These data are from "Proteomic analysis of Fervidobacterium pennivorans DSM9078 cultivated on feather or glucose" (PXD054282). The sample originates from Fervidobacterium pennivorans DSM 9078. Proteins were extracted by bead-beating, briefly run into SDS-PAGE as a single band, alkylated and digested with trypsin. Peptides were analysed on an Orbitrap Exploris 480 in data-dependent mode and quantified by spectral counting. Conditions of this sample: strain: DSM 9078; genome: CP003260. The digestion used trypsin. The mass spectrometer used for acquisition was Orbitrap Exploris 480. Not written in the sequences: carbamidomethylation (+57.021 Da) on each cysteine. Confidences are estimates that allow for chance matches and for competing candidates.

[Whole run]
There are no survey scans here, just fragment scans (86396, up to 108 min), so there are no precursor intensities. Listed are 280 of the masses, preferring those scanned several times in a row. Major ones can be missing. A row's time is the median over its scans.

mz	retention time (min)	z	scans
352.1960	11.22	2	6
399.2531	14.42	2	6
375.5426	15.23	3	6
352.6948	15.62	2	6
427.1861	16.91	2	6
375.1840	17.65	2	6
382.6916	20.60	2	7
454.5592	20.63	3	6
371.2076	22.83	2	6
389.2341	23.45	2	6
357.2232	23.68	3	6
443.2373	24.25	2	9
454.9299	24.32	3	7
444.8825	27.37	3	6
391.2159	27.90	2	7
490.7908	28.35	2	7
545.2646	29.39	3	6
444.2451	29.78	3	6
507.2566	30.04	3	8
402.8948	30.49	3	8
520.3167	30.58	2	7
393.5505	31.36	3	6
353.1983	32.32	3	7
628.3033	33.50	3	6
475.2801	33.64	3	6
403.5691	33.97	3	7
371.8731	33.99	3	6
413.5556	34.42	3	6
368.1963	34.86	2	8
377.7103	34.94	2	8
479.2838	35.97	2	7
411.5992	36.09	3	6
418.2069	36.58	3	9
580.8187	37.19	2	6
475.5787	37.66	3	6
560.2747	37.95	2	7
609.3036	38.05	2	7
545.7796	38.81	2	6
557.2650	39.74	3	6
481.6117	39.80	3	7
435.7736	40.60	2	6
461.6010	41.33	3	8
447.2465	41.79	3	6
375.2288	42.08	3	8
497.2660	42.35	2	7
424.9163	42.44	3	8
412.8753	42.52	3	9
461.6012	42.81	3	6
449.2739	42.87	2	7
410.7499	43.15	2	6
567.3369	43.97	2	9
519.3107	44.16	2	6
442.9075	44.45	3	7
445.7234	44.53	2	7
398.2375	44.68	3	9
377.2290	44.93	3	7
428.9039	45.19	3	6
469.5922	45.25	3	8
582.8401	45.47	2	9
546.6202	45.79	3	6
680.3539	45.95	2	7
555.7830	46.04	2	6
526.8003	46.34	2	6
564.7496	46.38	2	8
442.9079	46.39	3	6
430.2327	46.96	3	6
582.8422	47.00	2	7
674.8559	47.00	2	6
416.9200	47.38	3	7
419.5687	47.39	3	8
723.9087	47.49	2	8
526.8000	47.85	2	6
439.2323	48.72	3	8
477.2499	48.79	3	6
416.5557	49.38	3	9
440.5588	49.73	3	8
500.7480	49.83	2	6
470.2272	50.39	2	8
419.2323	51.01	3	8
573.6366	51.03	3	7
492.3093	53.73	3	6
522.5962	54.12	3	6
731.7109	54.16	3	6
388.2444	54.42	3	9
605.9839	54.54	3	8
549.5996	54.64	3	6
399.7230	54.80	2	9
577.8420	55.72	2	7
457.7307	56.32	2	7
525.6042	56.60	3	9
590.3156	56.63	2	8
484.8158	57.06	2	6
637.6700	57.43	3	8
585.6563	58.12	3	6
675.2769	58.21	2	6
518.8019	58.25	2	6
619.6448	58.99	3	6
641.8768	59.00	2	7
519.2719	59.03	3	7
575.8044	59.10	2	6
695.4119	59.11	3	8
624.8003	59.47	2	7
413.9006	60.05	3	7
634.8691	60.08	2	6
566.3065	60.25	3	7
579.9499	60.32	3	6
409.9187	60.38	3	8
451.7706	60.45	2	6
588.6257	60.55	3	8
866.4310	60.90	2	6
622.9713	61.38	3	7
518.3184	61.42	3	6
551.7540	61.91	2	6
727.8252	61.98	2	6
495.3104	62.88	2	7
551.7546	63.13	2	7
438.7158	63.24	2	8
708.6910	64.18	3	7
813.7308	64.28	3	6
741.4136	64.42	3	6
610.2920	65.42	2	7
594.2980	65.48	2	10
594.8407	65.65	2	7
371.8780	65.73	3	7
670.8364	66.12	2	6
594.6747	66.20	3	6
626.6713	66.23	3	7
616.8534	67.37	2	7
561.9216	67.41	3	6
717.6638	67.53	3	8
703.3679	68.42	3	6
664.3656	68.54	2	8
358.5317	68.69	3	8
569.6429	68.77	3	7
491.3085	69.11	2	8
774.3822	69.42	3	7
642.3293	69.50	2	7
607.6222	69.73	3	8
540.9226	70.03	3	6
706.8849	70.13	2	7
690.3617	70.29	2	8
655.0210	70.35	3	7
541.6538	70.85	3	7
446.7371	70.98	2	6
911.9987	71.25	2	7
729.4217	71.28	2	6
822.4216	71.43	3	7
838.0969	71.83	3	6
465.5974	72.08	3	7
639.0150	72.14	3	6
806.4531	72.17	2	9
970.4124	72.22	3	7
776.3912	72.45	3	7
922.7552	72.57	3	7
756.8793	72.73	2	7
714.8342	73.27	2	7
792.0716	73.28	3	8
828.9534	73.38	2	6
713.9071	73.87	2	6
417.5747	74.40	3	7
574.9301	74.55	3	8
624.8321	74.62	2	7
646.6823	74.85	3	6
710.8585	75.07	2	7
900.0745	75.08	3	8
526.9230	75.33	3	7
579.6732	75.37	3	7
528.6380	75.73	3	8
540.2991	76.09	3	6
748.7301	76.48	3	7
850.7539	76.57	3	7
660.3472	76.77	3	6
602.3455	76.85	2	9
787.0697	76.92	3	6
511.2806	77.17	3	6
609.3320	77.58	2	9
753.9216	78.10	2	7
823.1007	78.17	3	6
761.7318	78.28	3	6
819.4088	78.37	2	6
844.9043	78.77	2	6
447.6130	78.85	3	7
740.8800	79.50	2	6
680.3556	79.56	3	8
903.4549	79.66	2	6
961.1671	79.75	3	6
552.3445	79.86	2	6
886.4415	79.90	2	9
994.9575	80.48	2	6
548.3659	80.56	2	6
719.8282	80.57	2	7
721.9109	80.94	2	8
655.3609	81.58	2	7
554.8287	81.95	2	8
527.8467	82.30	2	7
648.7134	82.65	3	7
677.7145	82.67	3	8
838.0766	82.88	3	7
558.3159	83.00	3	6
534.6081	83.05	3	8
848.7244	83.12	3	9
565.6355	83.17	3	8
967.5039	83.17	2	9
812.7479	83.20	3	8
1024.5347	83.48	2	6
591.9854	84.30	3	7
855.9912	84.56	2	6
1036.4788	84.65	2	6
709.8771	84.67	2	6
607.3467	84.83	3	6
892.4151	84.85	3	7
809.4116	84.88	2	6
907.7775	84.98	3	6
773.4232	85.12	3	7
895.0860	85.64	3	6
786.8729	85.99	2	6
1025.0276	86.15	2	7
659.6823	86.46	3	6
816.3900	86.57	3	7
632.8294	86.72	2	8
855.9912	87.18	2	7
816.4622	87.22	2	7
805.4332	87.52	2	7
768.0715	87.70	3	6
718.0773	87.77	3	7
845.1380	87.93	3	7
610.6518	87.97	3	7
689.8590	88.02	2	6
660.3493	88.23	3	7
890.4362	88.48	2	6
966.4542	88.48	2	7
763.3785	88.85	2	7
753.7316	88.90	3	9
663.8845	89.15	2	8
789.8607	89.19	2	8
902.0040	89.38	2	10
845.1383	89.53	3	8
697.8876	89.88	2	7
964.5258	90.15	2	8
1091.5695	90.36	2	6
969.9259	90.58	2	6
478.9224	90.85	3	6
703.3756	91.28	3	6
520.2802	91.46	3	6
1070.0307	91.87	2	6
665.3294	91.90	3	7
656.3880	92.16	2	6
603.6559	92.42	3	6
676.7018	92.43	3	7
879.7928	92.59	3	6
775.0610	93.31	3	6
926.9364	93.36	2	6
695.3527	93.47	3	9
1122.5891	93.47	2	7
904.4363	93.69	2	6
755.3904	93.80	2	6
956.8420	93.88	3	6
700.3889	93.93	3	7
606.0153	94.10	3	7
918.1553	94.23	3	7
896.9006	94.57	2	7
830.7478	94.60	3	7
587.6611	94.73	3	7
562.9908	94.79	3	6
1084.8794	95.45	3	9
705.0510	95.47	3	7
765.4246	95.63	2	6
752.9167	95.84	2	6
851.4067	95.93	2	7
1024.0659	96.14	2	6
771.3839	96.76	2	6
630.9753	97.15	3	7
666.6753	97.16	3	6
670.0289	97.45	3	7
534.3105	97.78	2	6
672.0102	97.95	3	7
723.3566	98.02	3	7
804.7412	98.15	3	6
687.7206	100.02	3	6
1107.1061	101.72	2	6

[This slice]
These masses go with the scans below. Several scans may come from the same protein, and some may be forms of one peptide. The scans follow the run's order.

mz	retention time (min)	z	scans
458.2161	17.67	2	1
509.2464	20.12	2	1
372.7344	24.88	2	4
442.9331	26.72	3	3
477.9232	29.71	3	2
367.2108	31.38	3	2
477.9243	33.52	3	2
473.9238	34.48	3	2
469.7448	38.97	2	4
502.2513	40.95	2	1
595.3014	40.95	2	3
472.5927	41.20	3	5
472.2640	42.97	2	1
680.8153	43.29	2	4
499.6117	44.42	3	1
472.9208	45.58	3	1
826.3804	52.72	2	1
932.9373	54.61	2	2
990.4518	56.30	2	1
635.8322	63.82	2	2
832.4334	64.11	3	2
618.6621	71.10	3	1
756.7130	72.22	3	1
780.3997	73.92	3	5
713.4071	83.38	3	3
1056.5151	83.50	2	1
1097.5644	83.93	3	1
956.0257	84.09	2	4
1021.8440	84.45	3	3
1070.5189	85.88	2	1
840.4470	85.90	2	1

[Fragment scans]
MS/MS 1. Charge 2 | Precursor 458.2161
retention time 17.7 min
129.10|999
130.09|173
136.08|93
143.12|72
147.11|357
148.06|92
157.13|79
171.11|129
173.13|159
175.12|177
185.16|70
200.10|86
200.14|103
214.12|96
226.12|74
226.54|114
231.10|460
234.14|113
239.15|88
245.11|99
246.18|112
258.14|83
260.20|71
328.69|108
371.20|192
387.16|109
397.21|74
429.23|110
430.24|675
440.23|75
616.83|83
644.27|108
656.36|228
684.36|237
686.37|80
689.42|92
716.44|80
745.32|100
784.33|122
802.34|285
Explained peaks: y1-H2O at 129.10, y1-NH3 at 130.09, imm. Y at 136.08, a2 at 143.12, y1 at 147.11, b2 at 171.11, y2 at 234.14, y3 at 397.21, y5 at 644.27, y6 at 745.32, y7-H2O at 784.33, y7 at 802.34
Candidate sequences:
* LGTSCYSK	99%
Protein: Hydrogenase, Fe-only (Ferpe_0862, H9UBT3)

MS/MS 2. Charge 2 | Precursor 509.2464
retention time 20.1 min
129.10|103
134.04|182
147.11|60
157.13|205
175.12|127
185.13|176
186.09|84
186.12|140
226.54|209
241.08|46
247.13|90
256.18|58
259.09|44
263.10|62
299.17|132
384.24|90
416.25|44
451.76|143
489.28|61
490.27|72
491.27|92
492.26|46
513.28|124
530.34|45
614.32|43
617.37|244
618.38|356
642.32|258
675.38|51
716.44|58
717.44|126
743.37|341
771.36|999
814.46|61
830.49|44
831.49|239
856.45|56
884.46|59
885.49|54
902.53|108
Explained peaks: y1 at 134.04, y2 at 247.13, b2 at 256.18, b3 at 384.24, b4 at 513.28, a5 at 614.32, b5 at 642.32, a6 at 743.37, b6 at 771.36
Candidate sequences:
* RVQEEEID	99%
Protein: Hydrogenase, Fe-only (Ferpe_0862, H9UBT3)

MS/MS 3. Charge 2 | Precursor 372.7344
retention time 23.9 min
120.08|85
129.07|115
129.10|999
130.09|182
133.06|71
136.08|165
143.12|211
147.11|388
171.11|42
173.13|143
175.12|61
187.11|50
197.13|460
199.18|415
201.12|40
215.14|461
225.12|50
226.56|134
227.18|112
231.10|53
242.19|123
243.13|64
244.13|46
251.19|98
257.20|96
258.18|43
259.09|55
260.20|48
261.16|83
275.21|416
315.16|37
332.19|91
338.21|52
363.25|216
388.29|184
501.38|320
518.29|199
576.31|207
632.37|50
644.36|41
Explained peaks: y1-H2O at 129.10, y1-NH3 at 130.09, y1 at 147.11, a2 at 199.18, b2 at 227.18, y2-NH3 at 244.13, y2 at 261.16, y3-NH3 at 315.16, y3 at 332.19, y5 at 518.29
Candidate sequences:
* LISVANK	60%
Protein: Hydrogenase, Fe-only (Ferpe_0862, H9UBT3), if the peptide is right

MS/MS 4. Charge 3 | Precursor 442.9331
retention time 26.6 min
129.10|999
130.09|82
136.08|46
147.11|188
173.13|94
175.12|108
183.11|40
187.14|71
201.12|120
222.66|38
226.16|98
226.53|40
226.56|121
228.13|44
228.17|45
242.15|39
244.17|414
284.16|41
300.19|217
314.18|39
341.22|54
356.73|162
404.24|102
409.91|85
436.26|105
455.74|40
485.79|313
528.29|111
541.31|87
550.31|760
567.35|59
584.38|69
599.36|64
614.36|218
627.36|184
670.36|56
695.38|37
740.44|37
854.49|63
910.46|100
Explained peaks: y1 at 175.12, y3++ at 222.66, b2 at 228.17, y10+++ at 409.91, y7++ at 436.26, y8++ at 485.79, y9-H2O++ at 541.31, y9++ at 550.31, y10++ at 614.36, y7-NH3 at 854.49
Candidate sequences:
* VKEVALNELRR	99%
Protein: Hydrogenase, Fe-only (Ferpe_0862, H9UBT3)
Probably mixed in: GKRGEVIQVLPK (3+), giving y1 at 147.11, y2 at 244.17, b5 at 528.29, y5 at 584.38, b6 at 627.36, b7 at 740.44

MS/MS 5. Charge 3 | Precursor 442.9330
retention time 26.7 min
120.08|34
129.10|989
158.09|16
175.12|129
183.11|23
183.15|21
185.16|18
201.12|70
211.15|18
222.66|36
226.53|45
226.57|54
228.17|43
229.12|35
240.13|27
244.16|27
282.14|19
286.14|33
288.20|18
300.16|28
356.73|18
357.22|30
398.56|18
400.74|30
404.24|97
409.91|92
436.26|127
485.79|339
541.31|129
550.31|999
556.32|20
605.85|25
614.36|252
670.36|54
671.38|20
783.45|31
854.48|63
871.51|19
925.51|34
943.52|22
The same precursor as scan 4 and at about the same time. Recurring here: scan 4's b2, y1, y3++, y7++, y8++, y9++, y10++ and y10+++.
Explained peaks: y1-NH3 at 158.09, y1 at 175.12, int. EV-CO at 201.12, b2-NH3 at 211.15, y3++ at 222.66, b2 at 228.17, int. EV at 229.12, int. EVA-H2O at 282.14, int. EVA at 300.16, b3 at 357.22, y6++ at 400.74, y10+++ at 409.91, y7++ at 436.26, y8++ at 485.79, y9-H2O++ at 541.31, y9++ at 550.31, y4-NH3 at 556.32, y10-NH3++ at 605.85, y10++ at 614.36, y5-NH3 at 670.36, y6-NH3 at 783.45, y7-NH3 at 854.48, y7 at 871.51
Candidate sequences:
* VKEVALNELRR	99%
Protein: Hydrogenase, Fe-only (Ferpe_0862, H9UBT3)

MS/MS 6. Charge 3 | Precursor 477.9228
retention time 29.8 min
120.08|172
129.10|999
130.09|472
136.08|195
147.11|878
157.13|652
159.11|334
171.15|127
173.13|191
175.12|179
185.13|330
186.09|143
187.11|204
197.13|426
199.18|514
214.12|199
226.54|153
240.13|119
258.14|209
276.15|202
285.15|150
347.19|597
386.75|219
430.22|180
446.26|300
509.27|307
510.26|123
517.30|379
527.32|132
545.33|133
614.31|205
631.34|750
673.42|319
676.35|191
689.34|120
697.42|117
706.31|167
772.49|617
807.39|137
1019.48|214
Explained peaks: y1 at 175.12, a2 at 199.18, y3-H2O at 430.22, y5 at 706.31, y8 at 1019.48
Candidate sequences:
* LISVANKEEW[Oxidation]AR	30%
* SDNLSRIQELEK	20%
Protein: Hydrogenase, Fe-only (Ferpe_0862, H9UBT3), if the peptide is right

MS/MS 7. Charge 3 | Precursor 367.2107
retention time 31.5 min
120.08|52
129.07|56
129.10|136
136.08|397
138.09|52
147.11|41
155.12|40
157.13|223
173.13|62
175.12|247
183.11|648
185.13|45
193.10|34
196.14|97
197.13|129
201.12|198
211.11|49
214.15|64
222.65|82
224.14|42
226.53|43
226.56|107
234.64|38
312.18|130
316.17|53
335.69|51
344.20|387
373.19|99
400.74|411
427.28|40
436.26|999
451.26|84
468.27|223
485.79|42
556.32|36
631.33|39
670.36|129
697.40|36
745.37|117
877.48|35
Relative to scan 5, this peptide measures about 227.17 Da lighter. Shared peaks include that scan's y1, y3++, y6++, y7++ and y8++.
Explained peaks: int. AL-CO at 157.13, y1 at 175.12, int. AL at 185.13, a2 at 201.12, b2-H2O at 211.11, y3++ at 222.65, y5-NH3++ at 335.69, y5++ at 344.20, y6++ at 400.74, y3-NH3 at 427.28, y7++ at 436.26, y8++ at 485.79, y4-NH3 at 556.32, y5-NH3 at 670.36
Candidate sequences:
* EVALNELRR	99%
Protein: Hydrogenase, Fe-only (Ferpe_0862, H9UBT3)

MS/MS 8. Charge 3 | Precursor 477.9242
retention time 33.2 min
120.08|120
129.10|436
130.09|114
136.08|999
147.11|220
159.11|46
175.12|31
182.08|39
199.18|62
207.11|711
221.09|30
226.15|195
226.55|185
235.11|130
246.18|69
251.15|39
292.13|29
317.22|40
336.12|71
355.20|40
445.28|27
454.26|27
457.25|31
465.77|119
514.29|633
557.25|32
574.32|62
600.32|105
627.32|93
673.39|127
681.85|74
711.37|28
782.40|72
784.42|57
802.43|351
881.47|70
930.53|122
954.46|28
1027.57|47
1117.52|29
Explained peaks: no assignments
Candidate sequences: not identified

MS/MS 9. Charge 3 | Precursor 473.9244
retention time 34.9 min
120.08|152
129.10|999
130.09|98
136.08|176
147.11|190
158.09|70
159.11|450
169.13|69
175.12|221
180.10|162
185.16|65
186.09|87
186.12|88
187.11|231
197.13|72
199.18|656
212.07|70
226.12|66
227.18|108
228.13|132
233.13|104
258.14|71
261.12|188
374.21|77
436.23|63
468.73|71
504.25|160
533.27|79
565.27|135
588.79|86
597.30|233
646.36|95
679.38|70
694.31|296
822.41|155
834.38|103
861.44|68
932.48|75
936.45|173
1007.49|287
Explained peaks: y1-NH3 at 158.09, int. SV-CO at 159.11, y1 at 175.12, int. AN at 186.09, int. SV at 187.11, a2 at 199.18, b2 at 227.18, int. KE at 258.14, y3 at 436.23, y7++ at 468.73, y8++ at 504.25, y4 at 565.27, y10-NH3++ at 588.79, y10++ at 597.30, y5 at 694.31, y6 at 822.41, y7 at 936.45, y8 at 1007.49
Candidate sequences:
* LISVANKEEW[Trp->Kynurenin]AR	85%
Protein: Hydrogenase, Fe-only (Ferpe_0862, H9UBT3)

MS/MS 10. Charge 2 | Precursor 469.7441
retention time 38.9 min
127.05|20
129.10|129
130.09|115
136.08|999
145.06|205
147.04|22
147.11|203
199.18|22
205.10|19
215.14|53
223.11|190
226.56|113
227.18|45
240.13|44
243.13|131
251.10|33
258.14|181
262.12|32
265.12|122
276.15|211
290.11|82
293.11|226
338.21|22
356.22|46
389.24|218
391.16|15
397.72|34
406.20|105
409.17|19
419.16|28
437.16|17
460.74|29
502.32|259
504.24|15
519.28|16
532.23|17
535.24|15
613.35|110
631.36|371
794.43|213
Explained peaks: b2-H2O at 127.05, y1-H2O at 129.10, y1-NH3 at 130.09, imm. Y at 136.08, b2 at 145.06, y1 at 147.11, int. IL-CO at 199.18, int. EI-CO at 215.14, int. SY-CO at 223.11, int. IL at 227.18, int. EI at 243.13, int. SY at 251.10, y2-H2O at 258.14, int. YE-CO at 265.12, y2 at 276.15, b3-H2O at 290.11, int. YE at 293.11, int. EIL-H2O at 338.21, int. EIL at 356.22, y3 at 389.24, y6++ at 397.72, int. YEI at 406.20, a4 at 409.17, b4-H2O at 419.16, b4 at 437.16, parent-H2O++ at 460.74, y4 at 502.32, int. YEIL at 519.28, b5-H2O at 532.23, y5-H2O at 613.35, y5 at 631.36, y6 at 794.43
Candidate sequences:
* GSYEILEK	99%
Protein: Hydrogenase, Fe-only (Ferpe_0862, H9UBT3)

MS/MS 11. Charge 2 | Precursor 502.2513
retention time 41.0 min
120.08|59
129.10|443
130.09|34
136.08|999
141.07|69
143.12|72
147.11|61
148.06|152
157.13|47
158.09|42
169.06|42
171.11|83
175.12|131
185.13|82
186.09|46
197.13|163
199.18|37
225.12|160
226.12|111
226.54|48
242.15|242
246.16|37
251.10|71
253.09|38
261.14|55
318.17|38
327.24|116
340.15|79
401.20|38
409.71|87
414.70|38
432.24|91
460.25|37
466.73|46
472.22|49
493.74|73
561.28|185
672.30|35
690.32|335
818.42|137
Explained peaks: a2 at 158.09, b2-NH3 at 169.06, y1 at 175.12, b2 at 186.09, y2 at 246.16, y6-NH3++ at 401.20, y6++ at 409.71, y3 at 432.24, y7++ at 466.73, parent-NH3++ at 493.74, y4 at 561.28, y5-H2O at 672.30, y5 at 690.32, y6 at 818.42
Candidate sequences:
* ANKEEWAR	99%
Protein: Hydrogenase, Fe-only (Ferpe_0862, H9UBT3)

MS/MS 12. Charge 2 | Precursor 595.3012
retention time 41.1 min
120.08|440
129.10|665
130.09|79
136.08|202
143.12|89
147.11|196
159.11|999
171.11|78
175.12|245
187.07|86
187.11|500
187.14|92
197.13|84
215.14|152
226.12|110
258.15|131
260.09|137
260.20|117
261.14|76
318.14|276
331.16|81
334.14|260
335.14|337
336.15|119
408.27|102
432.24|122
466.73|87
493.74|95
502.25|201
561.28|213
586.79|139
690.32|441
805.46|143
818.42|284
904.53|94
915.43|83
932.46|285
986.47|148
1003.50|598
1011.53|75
Relative to scan 11, the neutral mass is about 186.10 Da heavier. Recurring here: that scan's y1, y3, y4, y5, y6 and y7++.
Explained peaks: int. VA-CO at 143.12, a2 at 159.11, int. VA at 171.11, y1 at 175.12, b2 at 187.11, b3 at 258.15, y3 at 432.24, y7++ at 466.73, y8-NH3++ at 493.74, y8++ at 502.25, y4 at 561.28, parent-NH3++ at 586.79, y5 at 690.32, y6 at 818.42, y7-NH3 at 915.43, y7 at 932.46, y8-NH3 at 986.47, y8 at 1003.50
Candidate sequences:
* SVANKEEWAR	99%
Protein: Hydrogenase, Fe-only (Ferpe_0862, H9UBT3)

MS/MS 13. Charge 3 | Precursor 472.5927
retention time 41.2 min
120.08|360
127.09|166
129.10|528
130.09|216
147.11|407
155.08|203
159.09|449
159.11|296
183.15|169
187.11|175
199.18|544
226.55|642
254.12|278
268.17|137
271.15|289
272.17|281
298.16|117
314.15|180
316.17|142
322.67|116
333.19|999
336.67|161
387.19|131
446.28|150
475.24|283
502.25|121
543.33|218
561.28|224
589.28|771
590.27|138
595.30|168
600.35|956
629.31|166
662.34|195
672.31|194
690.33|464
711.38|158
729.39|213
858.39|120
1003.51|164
Against scan 9, the neutral mass is about 4.00 Da lighter. Shifted by that mass, divided by the ion's charge: scan 9's y4 to 561.28, y5 to 690.33, y8 to 1003.51, y8++ to 502.25.
Explained peaks: imm. W at 159.09, a2 at 199.18, y5-H2O++ at 336.67, y8++ at 502.25, y4 at 561.28, y5-H2O at 672.31, y5 at 690.33, y8 at 1003.51
Candidate sequences:
* LISVANKEEWAR	90%
Protein: Hydrogenase, Fe-only (Ferpe_0862, H9UBT3)

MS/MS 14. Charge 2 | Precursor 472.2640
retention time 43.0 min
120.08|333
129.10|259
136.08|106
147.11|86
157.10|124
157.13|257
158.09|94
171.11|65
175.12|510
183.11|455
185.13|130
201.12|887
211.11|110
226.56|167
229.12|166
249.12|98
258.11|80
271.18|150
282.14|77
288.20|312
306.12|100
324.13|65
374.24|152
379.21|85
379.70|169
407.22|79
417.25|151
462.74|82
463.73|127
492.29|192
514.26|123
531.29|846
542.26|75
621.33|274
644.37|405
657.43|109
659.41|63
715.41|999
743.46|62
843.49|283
Explained peaks: int. AL-CO at 157.13, y1-NH3 at 158.09, int. VA at 171.11, y1 at 175.12, int. AL at 185.13, a2 at 201.12, b2-H2O at 211.11, b2 at 229.12, y2-NH3 at 271.18, b3-H2O at 282.14, y2 at 288.20, y3 at 417.25, y4-NH3 at 514.26, y4 at 531.29, y5 at 644.37, y6 at 715.41
Candidate sequences:
* EVALNELR	99%
Protein: Hydrogenase, Fe-only (Ferpe_0862, H9UBT3)

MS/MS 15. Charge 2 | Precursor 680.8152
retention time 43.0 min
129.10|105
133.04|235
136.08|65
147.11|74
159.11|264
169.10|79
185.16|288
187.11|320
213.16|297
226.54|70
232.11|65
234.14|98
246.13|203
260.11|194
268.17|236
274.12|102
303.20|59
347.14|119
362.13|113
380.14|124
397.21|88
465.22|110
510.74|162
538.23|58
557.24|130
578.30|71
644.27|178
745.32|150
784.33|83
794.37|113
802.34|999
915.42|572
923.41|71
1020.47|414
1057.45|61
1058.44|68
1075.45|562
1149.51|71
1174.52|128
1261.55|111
Compared with scan 1, the neutral mass is about 445.20 Da heavier. Recurring here: that scan's y1, y2, y3, y5, y6 and y7.
Explained peaks: y1-H2O at 129.10, imm. C(cam) at 133.04, imm. Y at 136.08, y1 at 147.11, a2 at 159.11, b2-H2O at 169.10, b2 at 187.11, int. VC-CO at 232.11, y2 at 234.14, int. CL-CO at 246.13, int. VC at 260.11, b3-H2O at 268.17, int. CL at 274.12, int. SVC at 347.14, y3 at 397.21, y9++ at 538.23, y4 at 557.24, y5 at 644.27, y6 at 745.32, y7-H2O at 784.33, y7 at 802.34, y8 at 915.42, y9-H2O at 1057.45, y9-NH3 at 1058.44, y9 at 1075.45, y10 at 1174.52, y11 at 1261.55
Candidate sequences:
* VSVCLGTSCYSK	99%
Protein: Hydrogenase, Fe-only (Ferpe_0862, H9UBT3)

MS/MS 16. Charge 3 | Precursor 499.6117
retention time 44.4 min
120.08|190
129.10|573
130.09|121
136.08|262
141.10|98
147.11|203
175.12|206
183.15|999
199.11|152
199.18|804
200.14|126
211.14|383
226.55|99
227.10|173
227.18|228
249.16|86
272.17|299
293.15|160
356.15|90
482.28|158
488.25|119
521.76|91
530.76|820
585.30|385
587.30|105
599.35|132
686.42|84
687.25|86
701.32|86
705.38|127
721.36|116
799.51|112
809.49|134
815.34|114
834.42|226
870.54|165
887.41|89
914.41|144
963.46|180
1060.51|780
Explained peaks: y1-H2O at 129.10, y1-NH3 at 130.09, y1 at 147.11, a2 at 199.18, b2 at 227.18, int. PEE at 356.15, y9-H2O++ at 521.76, y9++ at 530.76, y10++ at 587.30, int. PEESED at 687.25, y6 at 705.38, y7 at 834.42, y8 at 963.46, y9 at 1060.51
Candidate sequences:
* ILPLPEESEDKVK	99%
Protein: Hydrogenase, Fe-only (Ferpe_0862, H9UBT3)

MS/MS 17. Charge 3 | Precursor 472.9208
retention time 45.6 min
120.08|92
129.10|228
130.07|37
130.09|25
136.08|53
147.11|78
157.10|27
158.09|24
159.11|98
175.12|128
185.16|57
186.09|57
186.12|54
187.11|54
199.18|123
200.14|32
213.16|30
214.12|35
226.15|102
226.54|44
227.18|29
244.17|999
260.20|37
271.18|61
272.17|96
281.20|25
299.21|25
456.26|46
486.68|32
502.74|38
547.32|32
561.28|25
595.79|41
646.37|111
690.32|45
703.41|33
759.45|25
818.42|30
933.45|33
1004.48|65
Compared with scan 13, the neutral mass is about 0.98 Da heavier. The peaks in common include scan 13's y4 and y5. Moved by the same mass, divided by the ion's charge: scan 13's y8 to 1004.48, y8++ to 502.74.
Explained peaks: y1-NH3 at 158.09, y1 at 175.12, a2 at 199.18, y8++ at 502.74, y4 at 561.28, y10++ at 595.79, y5 at 690.32, y6 at 818.42, y7 at 933.45, y8 at 1004.48
Candidate sequences:
* LISVAN[Deamidated]KEEWAR	99%
Protein: Hydrogenase, Fe-only (Ferpe_0862, H9UBT3)

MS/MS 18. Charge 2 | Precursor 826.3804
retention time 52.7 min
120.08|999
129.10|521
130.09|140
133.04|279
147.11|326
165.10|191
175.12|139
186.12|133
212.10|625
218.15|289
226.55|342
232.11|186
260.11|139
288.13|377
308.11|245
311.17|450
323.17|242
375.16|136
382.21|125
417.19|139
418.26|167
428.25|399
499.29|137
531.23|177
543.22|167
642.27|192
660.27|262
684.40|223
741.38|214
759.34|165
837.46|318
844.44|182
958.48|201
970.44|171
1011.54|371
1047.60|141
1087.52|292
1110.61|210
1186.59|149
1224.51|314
Explained peaks: imm. F at 120.08, imm. C(cam) at 133.04, b3-H2O at 288.13, int. PNV at 311.17, int. APNV at 382.21, int. CGKA at 417.19, y4 at 428.25, y5 at 499.29, y7 at 684.40, b14-NH3++ at 759.34, y8 at 844.44, y9 at 958.48, y10 at 1087.52, y11 at 1186.59, b11 at 1224.51
Candidate sequences:
* GTFCVENCGKAPNVV	99%
Protein: Hydrogenase, Fe-only (Ferpe_0862, H9UBT3)

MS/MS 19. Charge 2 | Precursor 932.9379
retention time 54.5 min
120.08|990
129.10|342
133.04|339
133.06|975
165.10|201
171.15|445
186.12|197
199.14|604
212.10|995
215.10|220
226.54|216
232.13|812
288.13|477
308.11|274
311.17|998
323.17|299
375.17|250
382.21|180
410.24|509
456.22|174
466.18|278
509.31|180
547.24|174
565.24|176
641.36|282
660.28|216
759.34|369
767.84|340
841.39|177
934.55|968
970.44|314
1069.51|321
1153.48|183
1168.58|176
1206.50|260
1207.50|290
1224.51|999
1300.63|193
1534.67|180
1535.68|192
Compared with scan 18, the neutral mass is about 213.12 Da heavier. Recurring here: scan 18's b11. Moved by the same mass: that scan's y4 to 641.36 (y6 here), y10 to 1300.63 (y12 here).
Explained peaks: imm. F at 120.08, imm. C(cam) at 133.04, y1 at 133.06, int. VV-CO at 171.15, int. GK at 186.12, int. VV at 199.14, int. PN at 212.10, y2-NH3 at 215.10, y2 at 232.13, b3-H2O at 288.13, int. FC at 308.11, int. PNV at 311.17, int. APNV at 382.21, int. PNVV at 410.24, b4 at 466.18, int. PNVVV at 509.31, b5-H2O at 547.24, b5 at 565.24, y6 at 641.36, b14++ at 767.84, b10 at 1153.48, b11-H2O at 1206.50, b11-NH3 at 1207.50, b11 at 1224.51, y12 at 1300.63, b14 at 1534.67, b14 13C at 1535.68
Candidate sequences:
* GTFCVENCGKAPNVVVN	90%
Protein: Hydrogenase, Fe-only (Ferpe_0862, H9UBT3)

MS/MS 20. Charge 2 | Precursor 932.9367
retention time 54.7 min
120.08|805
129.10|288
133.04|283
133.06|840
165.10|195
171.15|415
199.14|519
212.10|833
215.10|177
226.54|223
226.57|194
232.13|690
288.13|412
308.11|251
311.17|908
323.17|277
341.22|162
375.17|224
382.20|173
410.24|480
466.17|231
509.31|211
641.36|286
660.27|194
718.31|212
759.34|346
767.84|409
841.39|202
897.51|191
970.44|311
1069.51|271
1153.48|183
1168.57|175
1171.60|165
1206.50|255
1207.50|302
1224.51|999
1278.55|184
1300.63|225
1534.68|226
Same precursor as scan 19 and at about the same time. The peaks in common include scan 19's b10, b11, b14, b14++, y1, y2, y6 and y12.
Explained peaks: imm. F at 120.08, imm. C(cam) at 133.04, y1 at 133.06, int. VV-CO at 171.15, int. VV at 199.14, int. PN at 212.10, y2-NH3 at 215.10, y2 at 232.13, b3-H2O at 288.13, int. FC at 308.11, int. PNV at 311.17, int. PNVV at 410.24, b4 at 466.17, int. PNVVV at 509.31, y6 at 641.36, b13++ at 718.31, b14++ at 767.84, y9 at 897.51, b10 at 1153.48, y11 at 1171.60, b11-H2O at 1206.50, b11-NH3 at 1207.50, b11 at 1224.51, y12 at 1300.63, b14 at 1534.68
Candidate sequences:
* GTFCVENCGKAPNVVVN	99%
Protein: Hydrogenase, Fe-only (Ferpe_0862, H9UBT3)

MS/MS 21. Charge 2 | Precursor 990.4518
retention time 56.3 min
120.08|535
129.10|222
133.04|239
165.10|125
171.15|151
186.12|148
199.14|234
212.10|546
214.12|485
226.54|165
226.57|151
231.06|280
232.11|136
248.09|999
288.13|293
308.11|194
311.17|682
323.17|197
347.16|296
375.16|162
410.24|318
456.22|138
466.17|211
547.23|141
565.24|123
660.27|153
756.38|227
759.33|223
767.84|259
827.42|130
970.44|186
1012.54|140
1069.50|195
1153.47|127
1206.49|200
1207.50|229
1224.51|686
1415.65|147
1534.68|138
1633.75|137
Against scan 19, the neutral mass is about 115.03 Da heavier. The peaks in common include that scan's b4, b5, b10, b11, b14 and b14++. Shifted by that mass: scan 19's y1 to 248.09 (y2 here), y2 to 347.16 (y3 here), y6 to 756.38 (y7 here), y12 to 1415.65 (y13 here).
Explained peaks: imm. F at 120.08, imm. C(cam) at 133.04, int. VV-CO at 171.15, int. GK at 186.12, int. VV at 199.14, int. PN at 212.10, int. NV at 214.12, y2-NH3 at 231.06, y2 at 248.09, b3-H2O at 288.13, int. FC at 308.11, int. PNV at 311.17, y3 at 347.16, int. PNVV at 410.24, b4 at 466.17, b5-H2O at 547.23, b5 at 565.24, y7 at 756.38, b14-NH3++ at 759.33, b14++ at 767.84, y8 at 827.42, y10 at 1012.54, b10 at 1153.47, b11-H2O at 1206.49, b11-NH3 at 1207.50, b11 at 1224.51, y13 at 1415.65, b14 at 1534.68, b15 at 1633.75
Candidate sequences:
* GTFCVENCGKAPNVVVND	90%
Protein: Hydrogenase, Fe-only (Ferpe_0862, H9UBT3)

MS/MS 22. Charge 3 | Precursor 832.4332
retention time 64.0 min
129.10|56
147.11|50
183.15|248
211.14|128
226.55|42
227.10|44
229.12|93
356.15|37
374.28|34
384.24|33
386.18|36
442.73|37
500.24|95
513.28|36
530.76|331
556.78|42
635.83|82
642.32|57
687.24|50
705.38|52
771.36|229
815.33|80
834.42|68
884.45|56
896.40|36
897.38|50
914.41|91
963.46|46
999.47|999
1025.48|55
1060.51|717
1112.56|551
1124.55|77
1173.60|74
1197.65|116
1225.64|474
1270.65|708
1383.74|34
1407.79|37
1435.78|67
Against scan 16, this peptide measures about 998.46 Da heavier. The peaks in common include scan 16's y1, y6, y7, y8, y9 and y9++. Shifted by that mass: that scan's b2 to 1225.64 (b10 here).
Explained peaks: y1-H2O at 129.10, y1 at 147.11, int. LP-CO at 183.15, int. LP at 211.14, int. PE at 227.10, int. ID at 229.12, int. PEE at 356.15, y3 at 374.28, b3 at 384.24, b6++ at 386.18, b7++ at 442.73, b8++ at 500.24, b4 at 513.28, y9++ at 530.76, b9++ at 556.78, y11++ at 635.83, b5 at 642.32, int. PEESED at 687.24, y6 at 705.38, b6 at 771.36, y7 at 834.42, b7 at 884.45, y8 at 963.46, b8 at 999.47, y9 at 1060.51, b9 at 1112.56, y10 at 1173.60, a10 at 1197.65, b10 at 1225.64, y11 at 1270.65, y12 at 1383.74, a12 at 1407.79, b12 at 1435.78
Candidate sequences:
* RVQEEEIDILPLPEESEDKVK	99%
Protein: Hydrogenase, Fe-only (Ferpe_0862, H9UBT3)

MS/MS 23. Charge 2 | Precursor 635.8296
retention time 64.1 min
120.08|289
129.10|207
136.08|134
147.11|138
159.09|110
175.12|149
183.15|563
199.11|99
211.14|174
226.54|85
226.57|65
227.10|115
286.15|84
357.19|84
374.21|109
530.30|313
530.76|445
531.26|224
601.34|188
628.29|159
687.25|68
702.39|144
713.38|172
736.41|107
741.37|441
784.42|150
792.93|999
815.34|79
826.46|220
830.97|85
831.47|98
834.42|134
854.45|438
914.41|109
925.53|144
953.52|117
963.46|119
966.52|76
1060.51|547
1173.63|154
Compared with scan 16, this peptide measures about 226.17 Da lighter. Recurring here: scan 16's y1, y7, y8, y9 and y9++.
Explained peaks: y1-H2O at 129.10, y1 at 147.11, a2 at 183.15, b2 at 211.14, y9++ at 530.76, int. PEESED at 687.25, y7 at 834.42, y8 at 963.46, y9 at 1060.51
Candidate sequences:
* PLPEESEDKVK	85%
Protein: Hydrogenase, Fe-only (Ferpe_0862, H9UBT3)

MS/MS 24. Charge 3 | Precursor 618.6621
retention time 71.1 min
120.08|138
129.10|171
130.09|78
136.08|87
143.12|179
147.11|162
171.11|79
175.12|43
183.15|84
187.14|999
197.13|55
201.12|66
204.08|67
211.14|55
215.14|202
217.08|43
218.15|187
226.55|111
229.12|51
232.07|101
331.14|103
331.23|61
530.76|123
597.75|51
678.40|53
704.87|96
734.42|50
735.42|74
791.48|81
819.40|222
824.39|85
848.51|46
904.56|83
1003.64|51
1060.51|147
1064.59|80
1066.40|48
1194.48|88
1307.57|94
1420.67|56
Relative to scan 16, the neutral mass is about 357.15 Da heavier. Shared peaks include that scan's y1, y9 and y9++.
Explained peaks: y1-H2O at 129.10, y1-NH3 at 130.09, y1 at 147.11, a2 at 215.14, y9++ at 530.76, y9 at 1060.51
Candidate sequences:
* EIDILPLPEESEDKVK	60%
Protein: Hydrogenase, Fe-only (Ferpe_0862, H9UBT3), if the peptide is right

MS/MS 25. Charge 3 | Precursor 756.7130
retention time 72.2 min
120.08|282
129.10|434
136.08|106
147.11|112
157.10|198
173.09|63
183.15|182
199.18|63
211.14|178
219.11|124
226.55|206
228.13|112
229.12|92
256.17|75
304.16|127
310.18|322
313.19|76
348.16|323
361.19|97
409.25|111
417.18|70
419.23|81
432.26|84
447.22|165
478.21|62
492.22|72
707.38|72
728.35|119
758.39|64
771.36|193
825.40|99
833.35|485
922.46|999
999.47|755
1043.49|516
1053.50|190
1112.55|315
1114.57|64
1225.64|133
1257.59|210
Against scan 22, the neutral mass is about 227.16 Da lighter. The peaks in common include that scan's b6, b8, b9, b10 and y1. Shifted by that mass, divided by the ion's charge: scan 22's y6 to 478.21 (y4 here), y9 to 833.35 (y7 here), y9++ to 417.18 (y7++ here), y11 to 1043.49 (y9 here).
Explained peaks: b2-NH3++ at 120.08, y1-H2O at 129.10, y1 at 147.11, y7++ at 417.18, y4 at 478.21, b6 at 771.36, y7 at 833.35, b8 at 999.47, y9 at 1043.49, b9 at 1112.55, b10 at 1225.64
Candidate sequences:
* RVQEEEIDILPLPEESEDK	90%
Protein: Hydrogenase, Fe-only (Ferpe_0862, H9UBT3)

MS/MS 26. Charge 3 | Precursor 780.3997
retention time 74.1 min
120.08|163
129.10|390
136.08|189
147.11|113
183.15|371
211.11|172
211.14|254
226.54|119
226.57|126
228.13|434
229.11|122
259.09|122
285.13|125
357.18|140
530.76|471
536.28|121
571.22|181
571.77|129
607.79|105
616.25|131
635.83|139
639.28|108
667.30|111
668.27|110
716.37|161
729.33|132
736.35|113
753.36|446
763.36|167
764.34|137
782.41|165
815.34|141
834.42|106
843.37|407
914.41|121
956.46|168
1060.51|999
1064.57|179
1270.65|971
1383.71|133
Against scan 22, the neutral mass is about 156.10 Da lighter. Shared peaks include scan 22's y1, y7, y9, y9++, y11 and y11++. Shifted by that mass: scan 22's b3 to 228.13 (b2 here), b4 to 357.18 (b3 here), b8 to 843.37 (b7 here), b9 to 956.46 (b8 here).
Explained peaks: y1-H2O at 129.10, y1 at 147.11, int. LP-CO at 183.15, b2-NH3 at 211.11, int. LP at 211.14, b2 at 228.13, int. EE at 259.09, b3 at 357.18, y9++ at 530.76, y11++ at 635.83, y7 at 834.42, b7 at 843.37, b8 at 956.46, y9 at 1060.51, y11 at 1270.65
Candidate sequences:
* VQEEEIDILPLPEESEDKVK	90%
Protein: Hydrogenase, Fe-only (Ferpe_0862, H9UBT3)

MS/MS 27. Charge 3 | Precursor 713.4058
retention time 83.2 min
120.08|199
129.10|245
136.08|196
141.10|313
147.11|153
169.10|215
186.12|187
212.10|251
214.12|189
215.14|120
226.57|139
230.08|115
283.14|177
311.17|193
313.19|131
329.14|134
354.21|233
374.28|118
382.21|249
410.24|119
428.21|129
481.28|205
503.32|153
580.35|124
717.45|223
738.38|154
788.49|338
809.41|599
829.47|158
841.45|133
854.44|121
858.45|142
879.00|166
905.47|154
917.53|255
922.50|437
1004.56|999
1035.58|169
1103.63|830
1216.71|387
Explained peaks: y1-H2O at 129.10, a2 at 141.10, y1 at 147.11, b2 at 169.10, int. NV-CO at 186.12, int. PN at 212.10, int. NV at 214.12, int. TI at 215.14, int. ND at 230.08, b3 at 283.14, int. PNV at 311.17, int. NVV at 313.19, int. VND at 329.14, a4 at 354.21, y3 at 374.28, b4 at 382.21, int. PNVV at 410.24, int. VVND at 428.21, b5 at 481.28, y4 at 503.32, b6 at 580.35, y6 at 717.45, y7 at 788.49, b8 at 809.41, y15++ at 829.47, y16++ at 879.00, b9-NH3 at 905.47, y8 at 917.53, b9 at 922.50, y9 at 1004.56, b10 at 1035.58, y10 at 1103.63, y11 at 1216.71
Candidate sequences:
* APNVVVNDIIVSEATIEKVK	98%
Protein: Hydrogenase, Fe-only (Ferpe_0862, H9UBT3)

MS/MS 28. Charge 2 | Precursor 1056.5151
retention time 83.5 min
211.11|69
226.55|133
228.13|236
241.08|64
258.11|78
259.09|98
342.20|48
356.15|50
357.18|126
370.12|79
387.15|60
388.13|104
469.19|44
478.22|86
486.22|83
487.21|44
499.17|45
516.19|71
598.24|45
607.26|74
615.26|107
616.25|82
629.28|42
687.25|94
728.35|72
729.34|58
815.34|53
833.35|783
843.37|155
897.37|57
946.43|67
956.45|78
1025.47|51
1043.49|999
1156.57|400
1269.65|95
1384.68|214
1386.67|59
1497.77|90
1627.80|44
Relative to scan 25, this peptide measures about 156.10 Da lighter. Recurring here: that scan's y4, y7 and y9. Shifted by that mass: that scan's b6 to 615.26 (b5 here), b8 to 843.37 (b7 here), b9 to 956.45 (b8 here).
Explained peaks: b2-NH3 at 211.11, b2 at 228.13, int. EE-H2O at 241.08, int. QE at 258.11, int. EE at 259.09, int. IDI at 342.20, int. PEE at 356.15, b3 at 357.18, int. EEE-H2O at 370.12, int. QEE at 387.15, int. EEE at 388.13, b4-NH3 at 469.19, y4 at 478.22, b4 at 486.22, int. QEEE at 516.19, b5-NH3 at 598.24, y5 at 607.26, b5 at 615.26, int. PEESED at 687.25, b6 at 728.35, y7-H2O at 815.34, y7 at 833.35, b7 at 843.37, y8 at 946.43, b8 at 956.45, y9-H2O at 1025.47, y9 at 1043.49, y10 at 1156.57, y11 at 1269.65, y12 at 1384.68, y13 at 1497.77
Candidate sequences:
* VQEEEIDILPLPEESEDK	99%
Protein: Hydrogenase, Fe-only (Ferpe_0862, H9UBT3)

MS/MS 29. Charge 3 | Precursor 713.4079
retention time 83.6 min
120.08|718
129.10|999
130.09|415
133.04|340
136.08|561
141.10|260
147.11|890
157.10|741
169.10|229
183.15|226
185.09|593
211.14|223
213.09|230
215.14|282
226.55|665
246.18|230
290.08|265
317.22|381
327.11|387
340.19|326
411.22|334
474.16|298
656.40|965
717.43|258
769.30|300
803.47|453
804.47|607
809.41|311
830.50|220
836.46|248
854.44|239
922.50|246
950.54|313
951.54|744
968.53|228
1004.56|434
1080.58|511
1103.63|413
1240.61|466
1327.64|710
The same precursor as scan 27 and at about the same time. The peaks in common include scan 27's b2, b8, b9, y1, y9 and y10.
Explained peaks: y1-H2O at 129.10, y1-NH3 at 130.09, a2 at 141.10, y1 at 147.11, b2 at 169.10, y2 at 246.18, y12-H2O++ at 656.40, b8 at 809.41, b9 at 922.50, y9 at 1004.56, y10 at 1103.63
Candidate sequences:
* APNVVVNDIIVSEATIEKVK	90%
Protein: Hydrogenase, Fe-only (Ferpe_0862, H9UBT3)

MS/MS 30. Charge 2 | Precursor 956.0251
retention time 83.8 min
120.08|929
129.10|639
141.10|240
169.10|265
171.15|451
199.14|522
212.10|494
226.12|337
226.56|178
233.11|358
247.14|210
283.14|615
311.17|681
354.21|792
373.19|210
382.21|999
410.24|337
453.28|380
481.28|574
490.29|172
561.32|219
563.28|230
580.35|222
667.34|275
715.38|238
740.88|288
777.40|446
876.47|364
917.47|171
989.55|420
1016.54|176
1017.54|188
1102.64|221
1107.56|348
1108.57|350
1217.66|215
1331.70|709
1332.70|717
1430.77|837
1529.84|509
Relative to scan 27, this peptide measures about 227.16 Da lighter. The peaks in common include scan 27's b2, b3, b4, b5 and b6. Moved by the same mass: that scan's y6 to 490.29 (y4 here), y7 to 561.32 (y5 here), y9 to 777.40 (y7 here), y10 to 876.47 (y8 here), y11 to 989.55 (y9 here).
Explained peaks: y1-H2O at 129.10, a2 at 141.10, b2 at 169.10, int. VV-CO at 171.15, int. VV at 199.14, int. PN at 212.10, b3 at 283.14, int. PNV at 311.17, a4 at 354.21, b4 at 382.21, int. PNVV at 410.24, a5 at 453.28, b5 at 481.28, y4 at 490.29, y5 at 561.32, b6 at 580.35, y7 at 777.40, y8 at 876.47, y9 at 989.55, y10 at 1102.64, y11 at 1217.66, y12 at 1331.70, y12 13C at 1332.70, y13 at 1430.77, y14 at 1529.84
Candidate sequences:
* APNVVVNDIIVSEATIEK	99%
Protein: Hydrogenase, Fe-only (Ferpe_0862, H9UBT3)

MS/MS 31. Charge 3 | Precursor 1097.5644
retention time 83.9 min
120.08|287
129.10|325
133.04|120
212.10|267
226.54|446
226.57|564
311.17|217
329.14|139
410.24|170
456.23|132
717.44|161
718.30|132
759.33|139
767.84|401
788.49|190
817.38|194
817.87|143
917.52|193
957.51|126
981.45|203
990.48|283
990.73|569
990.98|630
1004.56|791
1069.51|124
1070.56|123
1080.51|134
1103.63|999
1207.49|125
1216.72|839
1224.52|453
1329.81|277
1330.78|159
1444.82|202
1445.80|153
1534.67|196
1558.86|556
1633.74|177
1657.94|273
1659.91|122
Against scan 27, the neutral mass is about 1152.48 Da heavier. Recurring here: scan 27's y6, y7, y8, y9, y10 and y11. Shifted by that mass: that scan's b4 to 1534.67 (b14 here), b5 to 1633.74 (b15 here).
Explained peaks: imm. F at 120.08, y1-H2O at 129.10, imm. C(cam) at 133.04, int. PN at 212.10, int. PNV at 311.17, int. VND at 329.14, int. PNVV at 410.24, y6 at 717.44, b13++ at 718.30, b14-NH3++ at 759.33, b14++ at 767.84, y7 at 788.49, b15++ at 817.38, y8 at 917.52, b18++ at 981.45, y9 at 1004.56, y10 at 1103.63, b11-NH3 at 1207.49, y11 at 1216.72, b11 at 1224.52, y12 at 1329.81, y13 at 1444.82, b14 at 1534.67, y14 at 1558.86, b15 at 1633.74, y15 at 1657.94
Candidate sequences:
* GTFCVENCGKAPNVVVNDIIVSEATIEKVK	90%
Protein: Hydrogenase, Fe-only (Ferpe_0862, H9UBT3)

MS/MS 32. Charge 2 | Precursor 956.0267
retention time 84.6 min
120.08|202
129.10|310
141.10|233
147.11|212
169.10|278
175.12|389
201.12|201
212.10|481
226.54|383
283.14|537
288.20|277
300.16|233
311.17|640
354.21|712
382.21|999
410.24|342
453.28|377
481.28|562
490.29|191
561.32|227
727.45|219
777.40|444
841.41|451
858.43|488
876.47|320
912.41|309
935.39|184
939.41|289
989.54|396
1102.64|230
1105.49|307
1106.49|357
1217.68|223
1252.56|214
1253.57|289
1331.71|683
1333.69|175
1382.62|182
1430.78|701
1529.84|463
Same precursor as scan 30. Shared peaks include scan 30's y5, y7, y8, y9, y10, y12, y13 and y14.
Explained peaks: y1-H2O at 129.10, a2 at 141.10, y1 at 147.11, b2 at 169.10, int. PN at 212.10, b3 at 283.14, int. PNV at 311.17, a4 at 354.21, b4 at 382.21, int. PNVV at 410.24, a5 at 453.28, b5 at 481.28, y4 at 490.29, y5 at 561.32, y7 at 777.40, y8 at 876.47, y9 at 989.54, y10 at 1102.64, y12 at 1331.71, b13-NH3 at 1333.69, y13 at 1430.78, y14 at 1529.84
Candidate sequences:
* APNVVVNDIIVSEATIEK	99%
Protein: Hydrogenase, Fe-only (Ferpe_0862, H9UBT3)

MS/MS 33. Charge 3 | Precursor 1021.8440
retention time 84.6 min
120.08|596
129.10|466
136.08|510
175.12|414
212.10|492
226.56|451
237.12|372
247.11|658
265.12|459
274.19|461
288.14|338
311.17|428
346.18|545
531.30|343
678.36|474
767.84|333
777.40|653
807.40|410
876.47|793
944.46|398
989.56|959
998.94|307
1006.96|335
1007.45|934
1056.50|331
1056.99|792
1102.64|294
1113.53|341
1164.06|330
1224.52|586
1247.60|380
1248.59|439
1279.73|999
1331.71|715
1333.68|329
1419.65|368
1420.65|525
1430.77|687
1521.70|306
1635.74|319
Compared with scan 31, this peptide measures about 227.16 Da lighter. Shared peaks include that scan's b11 and b14++. Shifted by that mass: scan 31's y9 to 777.40 (y7 here), y10 to 876.47 (y8 here), y11 to 989.56 (y9 here), y12 to 1102.64 (y10 here), y14 to 1331.71 (y12 here).
Explained peaks: imm. F at 120.08, y1-H2O at 129.10, b3-H2O at 288.14, int. PNV at 311.17, b14++ at 767.84, y7 at 777.40, y8 at 876.47, y9 at 989.56, y10 at 1102.64, b11 at 1224.52, y12 at 1331.71, y13 at 1430.77
Candidate sequences:
* GTFCVENCGKAPNVVVNDIIVSEATIEK	90%
Protein: Hydrogenase, Fe-only (Ferpe_0862, H9UBT3)
Probably mixed in: YTVADWTIVGGTYNTGDTTTHEFGAEVR (3+), giving y1 at 175.12, b2 at 265.12, y2 at 274.19, y6 at 678.36, y7 at 807.40, y8 at 944.46, y11 at 1247.60, y13 at 1419.65

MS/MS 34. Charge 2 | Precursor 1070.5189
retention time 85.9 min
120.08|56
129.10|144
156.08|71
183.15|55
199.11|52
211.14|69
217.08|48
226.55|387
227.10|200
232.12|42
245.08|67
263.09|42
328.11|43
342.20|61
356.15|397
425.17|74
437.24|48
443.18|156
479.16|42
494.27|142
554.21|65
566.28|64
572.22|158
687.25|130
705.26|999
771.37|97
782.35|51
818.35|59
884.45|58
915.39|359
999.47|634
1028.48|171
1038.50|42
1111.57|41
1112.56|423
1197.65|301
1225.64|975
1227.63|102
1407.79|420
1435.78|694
Relative to scan 25, this peptide measures about 128.09 Da lighter. Recurring here: that scan's b6, b8, b9 and b10. Moved by the same mass: scan 25's y7 to 705.26 (y6 here), y9 to 915.39 (y8 here).
Explained peaks: int. LP-CO at 183.15, int. PE-CO at 199.11, int. LP at 211.14, int. ES at 217.08, int. PE at 227.10, y2-H2O at 245.08, y2 at 263.09, int. IDI at 342.20, int. PEE at 356.15, int. PLPE at 437.24, int. PEES at 443.18, y4 at 479.16, int. PLPEE at 566.28, int. PEESE at 572.22, y6-H2O at 687.25, y6 at 705.26, b6 at 771.37, y7 at 818.35, b7 at 884.45, y8 at 915.39, b8 at 999.47, y9 at 1028.48, b9 at 1112.56, a10 at 1197.65, b10 at 1225.64, a12 at 1407.79, b12 at 1435.78
Candidate sequences:
* RVQEEEIDILPLPEESED	99%
Protein: Hydrogenase, Fe-only (Ferpe_0862, H9UBT3)

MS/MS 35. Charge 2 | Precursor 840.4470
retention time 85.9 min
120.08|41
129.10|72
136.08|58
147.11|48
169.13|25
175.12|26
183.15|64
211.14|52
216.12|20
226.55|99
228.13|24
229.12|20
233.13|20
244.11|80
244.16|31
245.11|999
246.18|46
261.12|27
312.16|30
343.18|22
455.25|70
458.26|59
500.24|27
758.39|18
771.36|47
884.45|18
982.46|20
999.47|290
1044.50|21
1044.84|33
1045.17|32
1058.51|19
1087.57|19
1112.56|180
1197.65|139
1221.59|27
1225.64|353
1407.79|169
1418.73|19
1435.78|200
Compared with scan 34, the neutral mass is about 460.14 Da lighter. Shared peaks include that scan's b6, b7, b8, b9, b10 and b12. Shifted by that mass: that scan's y6 to 245.11 (y2 here), y8 to 455.25 (y4 here).
Explained peaks: int. LP-CO at 183.15, int. LP at 211.14, int. VQ at 228.13, int. ID at 229.12, y2 at 245.11, y4 at 455.25, b8++ at 500.24, b6 at 771.36, b7 at 884.45, b8 at 999.47, b9 at 1112.56, a10 at 1197.65, b10 at 1225.64, a12 at 1407.79, b12 at 1435.78
Candidate sequences:
* RVQEEEIDILPLPE	85%
Protein: Hydrogenase, Fe-only (Ferpe_0862, H9UBT3)

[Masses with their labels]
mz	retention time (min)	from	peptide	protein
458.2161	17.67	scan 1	LGTSCYSK	Hydrogenase, Fe-only (H9UBT3)
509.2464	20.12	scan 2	RVQEEEID	Hydrogenase, Fe-only (H9UBT3)
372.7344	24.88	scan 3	LISVANK (uncertain)	Hydrogenase, Fe-only (H9UBT3), if the peptide is right
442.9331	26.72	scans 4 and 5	VKEVALNELRR	Hydrogenase, Fe-only (H9UBT3)
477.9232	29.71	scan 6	LISVANKEEW[Oxidation]AR (only a guess)	Hydrogenase, Fe-only (H9UBT3), if the peptide is right
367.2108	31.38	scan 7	EVALNELRR	Hydrogenase, Fe-only (H9UBT3)
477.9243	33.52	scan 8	unknown	-
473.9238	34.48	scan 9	LISVANKEEW[Trp->Kynurenin]AR	Hydrogenase, Fe-only (H9UBT3)
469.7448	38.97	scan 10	GSYEILEK	Hydrogenase, Fe-only (H9UBT3)
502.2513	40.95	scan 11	ANKEEWAR	Hydrogenase, Fe-only (H9UBT3)
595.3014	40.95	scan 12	SVANKEEWAR	Hydrogenase, Fe-only (H9UBT3)
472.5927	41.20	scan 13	LISVANKEEWAR	Hydrogenase, Fe-only (H9UBT3)
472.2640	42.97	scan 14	EVALNELR	Hydrogenase, Fe-only (H9UBT3)
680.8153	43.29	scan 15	VSVCLGTSCYSK	Hydrogenase, Fe-only (H9UBT3)
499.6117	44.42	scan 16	ILPLPEESEDKVK	Hydrogenase, Fe-only (H9UBT3)
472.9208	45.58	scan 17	LISVAN[Deamidated]KEEWAR	Hydrogenase, Fe-only (H9UBT3)
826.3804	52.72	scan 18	GTFCVENCGKAPNVV	Hydrogenase, Fe-only (H9UBT3)
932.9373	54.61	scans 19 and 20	GTFCVENCGKAPNVVVN	Hydrogenase, Fe-only (H9UBT3)
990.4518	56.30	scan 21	GTFCVENCGKAPNVVVND	Hydrogenase, Fe-only (H9UBT3)
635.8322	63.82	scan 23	PLPEESEDKVK	Hydrogenase, Fe-only (H9UBT3)
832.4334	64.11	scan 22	RVQEEEIDILPLPEESEDKVK	Hydrogenase, Fe-only (H9UBT3)
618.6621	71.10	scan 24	EIDILPLPEESEDKVK (uncertain)	Hydrogenase, Fe-only (H9UBT3), if the peptide is right
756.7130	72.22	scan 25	RVQEEEIDILPLPEESEDK	Hydrogenase, Fe-only (H9UBT3)
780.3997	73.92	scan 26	VQEEEIDILPLPEESEDKVK	Hydrogenase, Fe-only (H9UBT3)
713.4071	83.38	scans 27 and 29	APNVVVNDIIVSEATIEKVK	Hydrogenase, Fe-only (H9UBT3)
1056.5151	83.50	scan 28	VQEEEIDILPLPEESEDK	Hydrogenase, Fe-only (H9UBT3)
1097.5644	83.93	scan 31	GTFCVENCGKAPNVVVNDIIVSEATIEKVK	Hydrogenase, Fe-only (H9UBT3)
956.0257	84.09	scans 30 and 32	APNVVVNDIIVSEATIEK	Hydrogenase, Fe-only (H9UBT3)
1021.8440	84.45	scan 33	GTFCVENCGKAPNVVVNDIIVSEATIEK	Hydrogenase, Fe-only (H9UBT3)
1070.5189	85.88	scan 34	RVQEEEIDILPLPEESED	Hydrogenase, Fe-only (H9UBT3)
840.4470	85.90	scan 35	RVQEEEIDILPLPE	Hydrogenase, Fe-only (H9UBT3)

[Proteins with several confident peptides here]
- Scans 1, 2, 4, 5, 7, 9, 10, 11, 12, 13, 14, 15, 16, 17, 18, 19, 20, 21, 22, 23, 25, 26, 27, 28, 29, 30, 31, 32, 33, 34 and 35: 25 peptides of Hydrogenase, Fe-only (Ferpe_0862, H9UBT3). These scans cover residues 560-612 and 618-656 of its 668 residues. Scans 3, 6 and 24 may belong here too.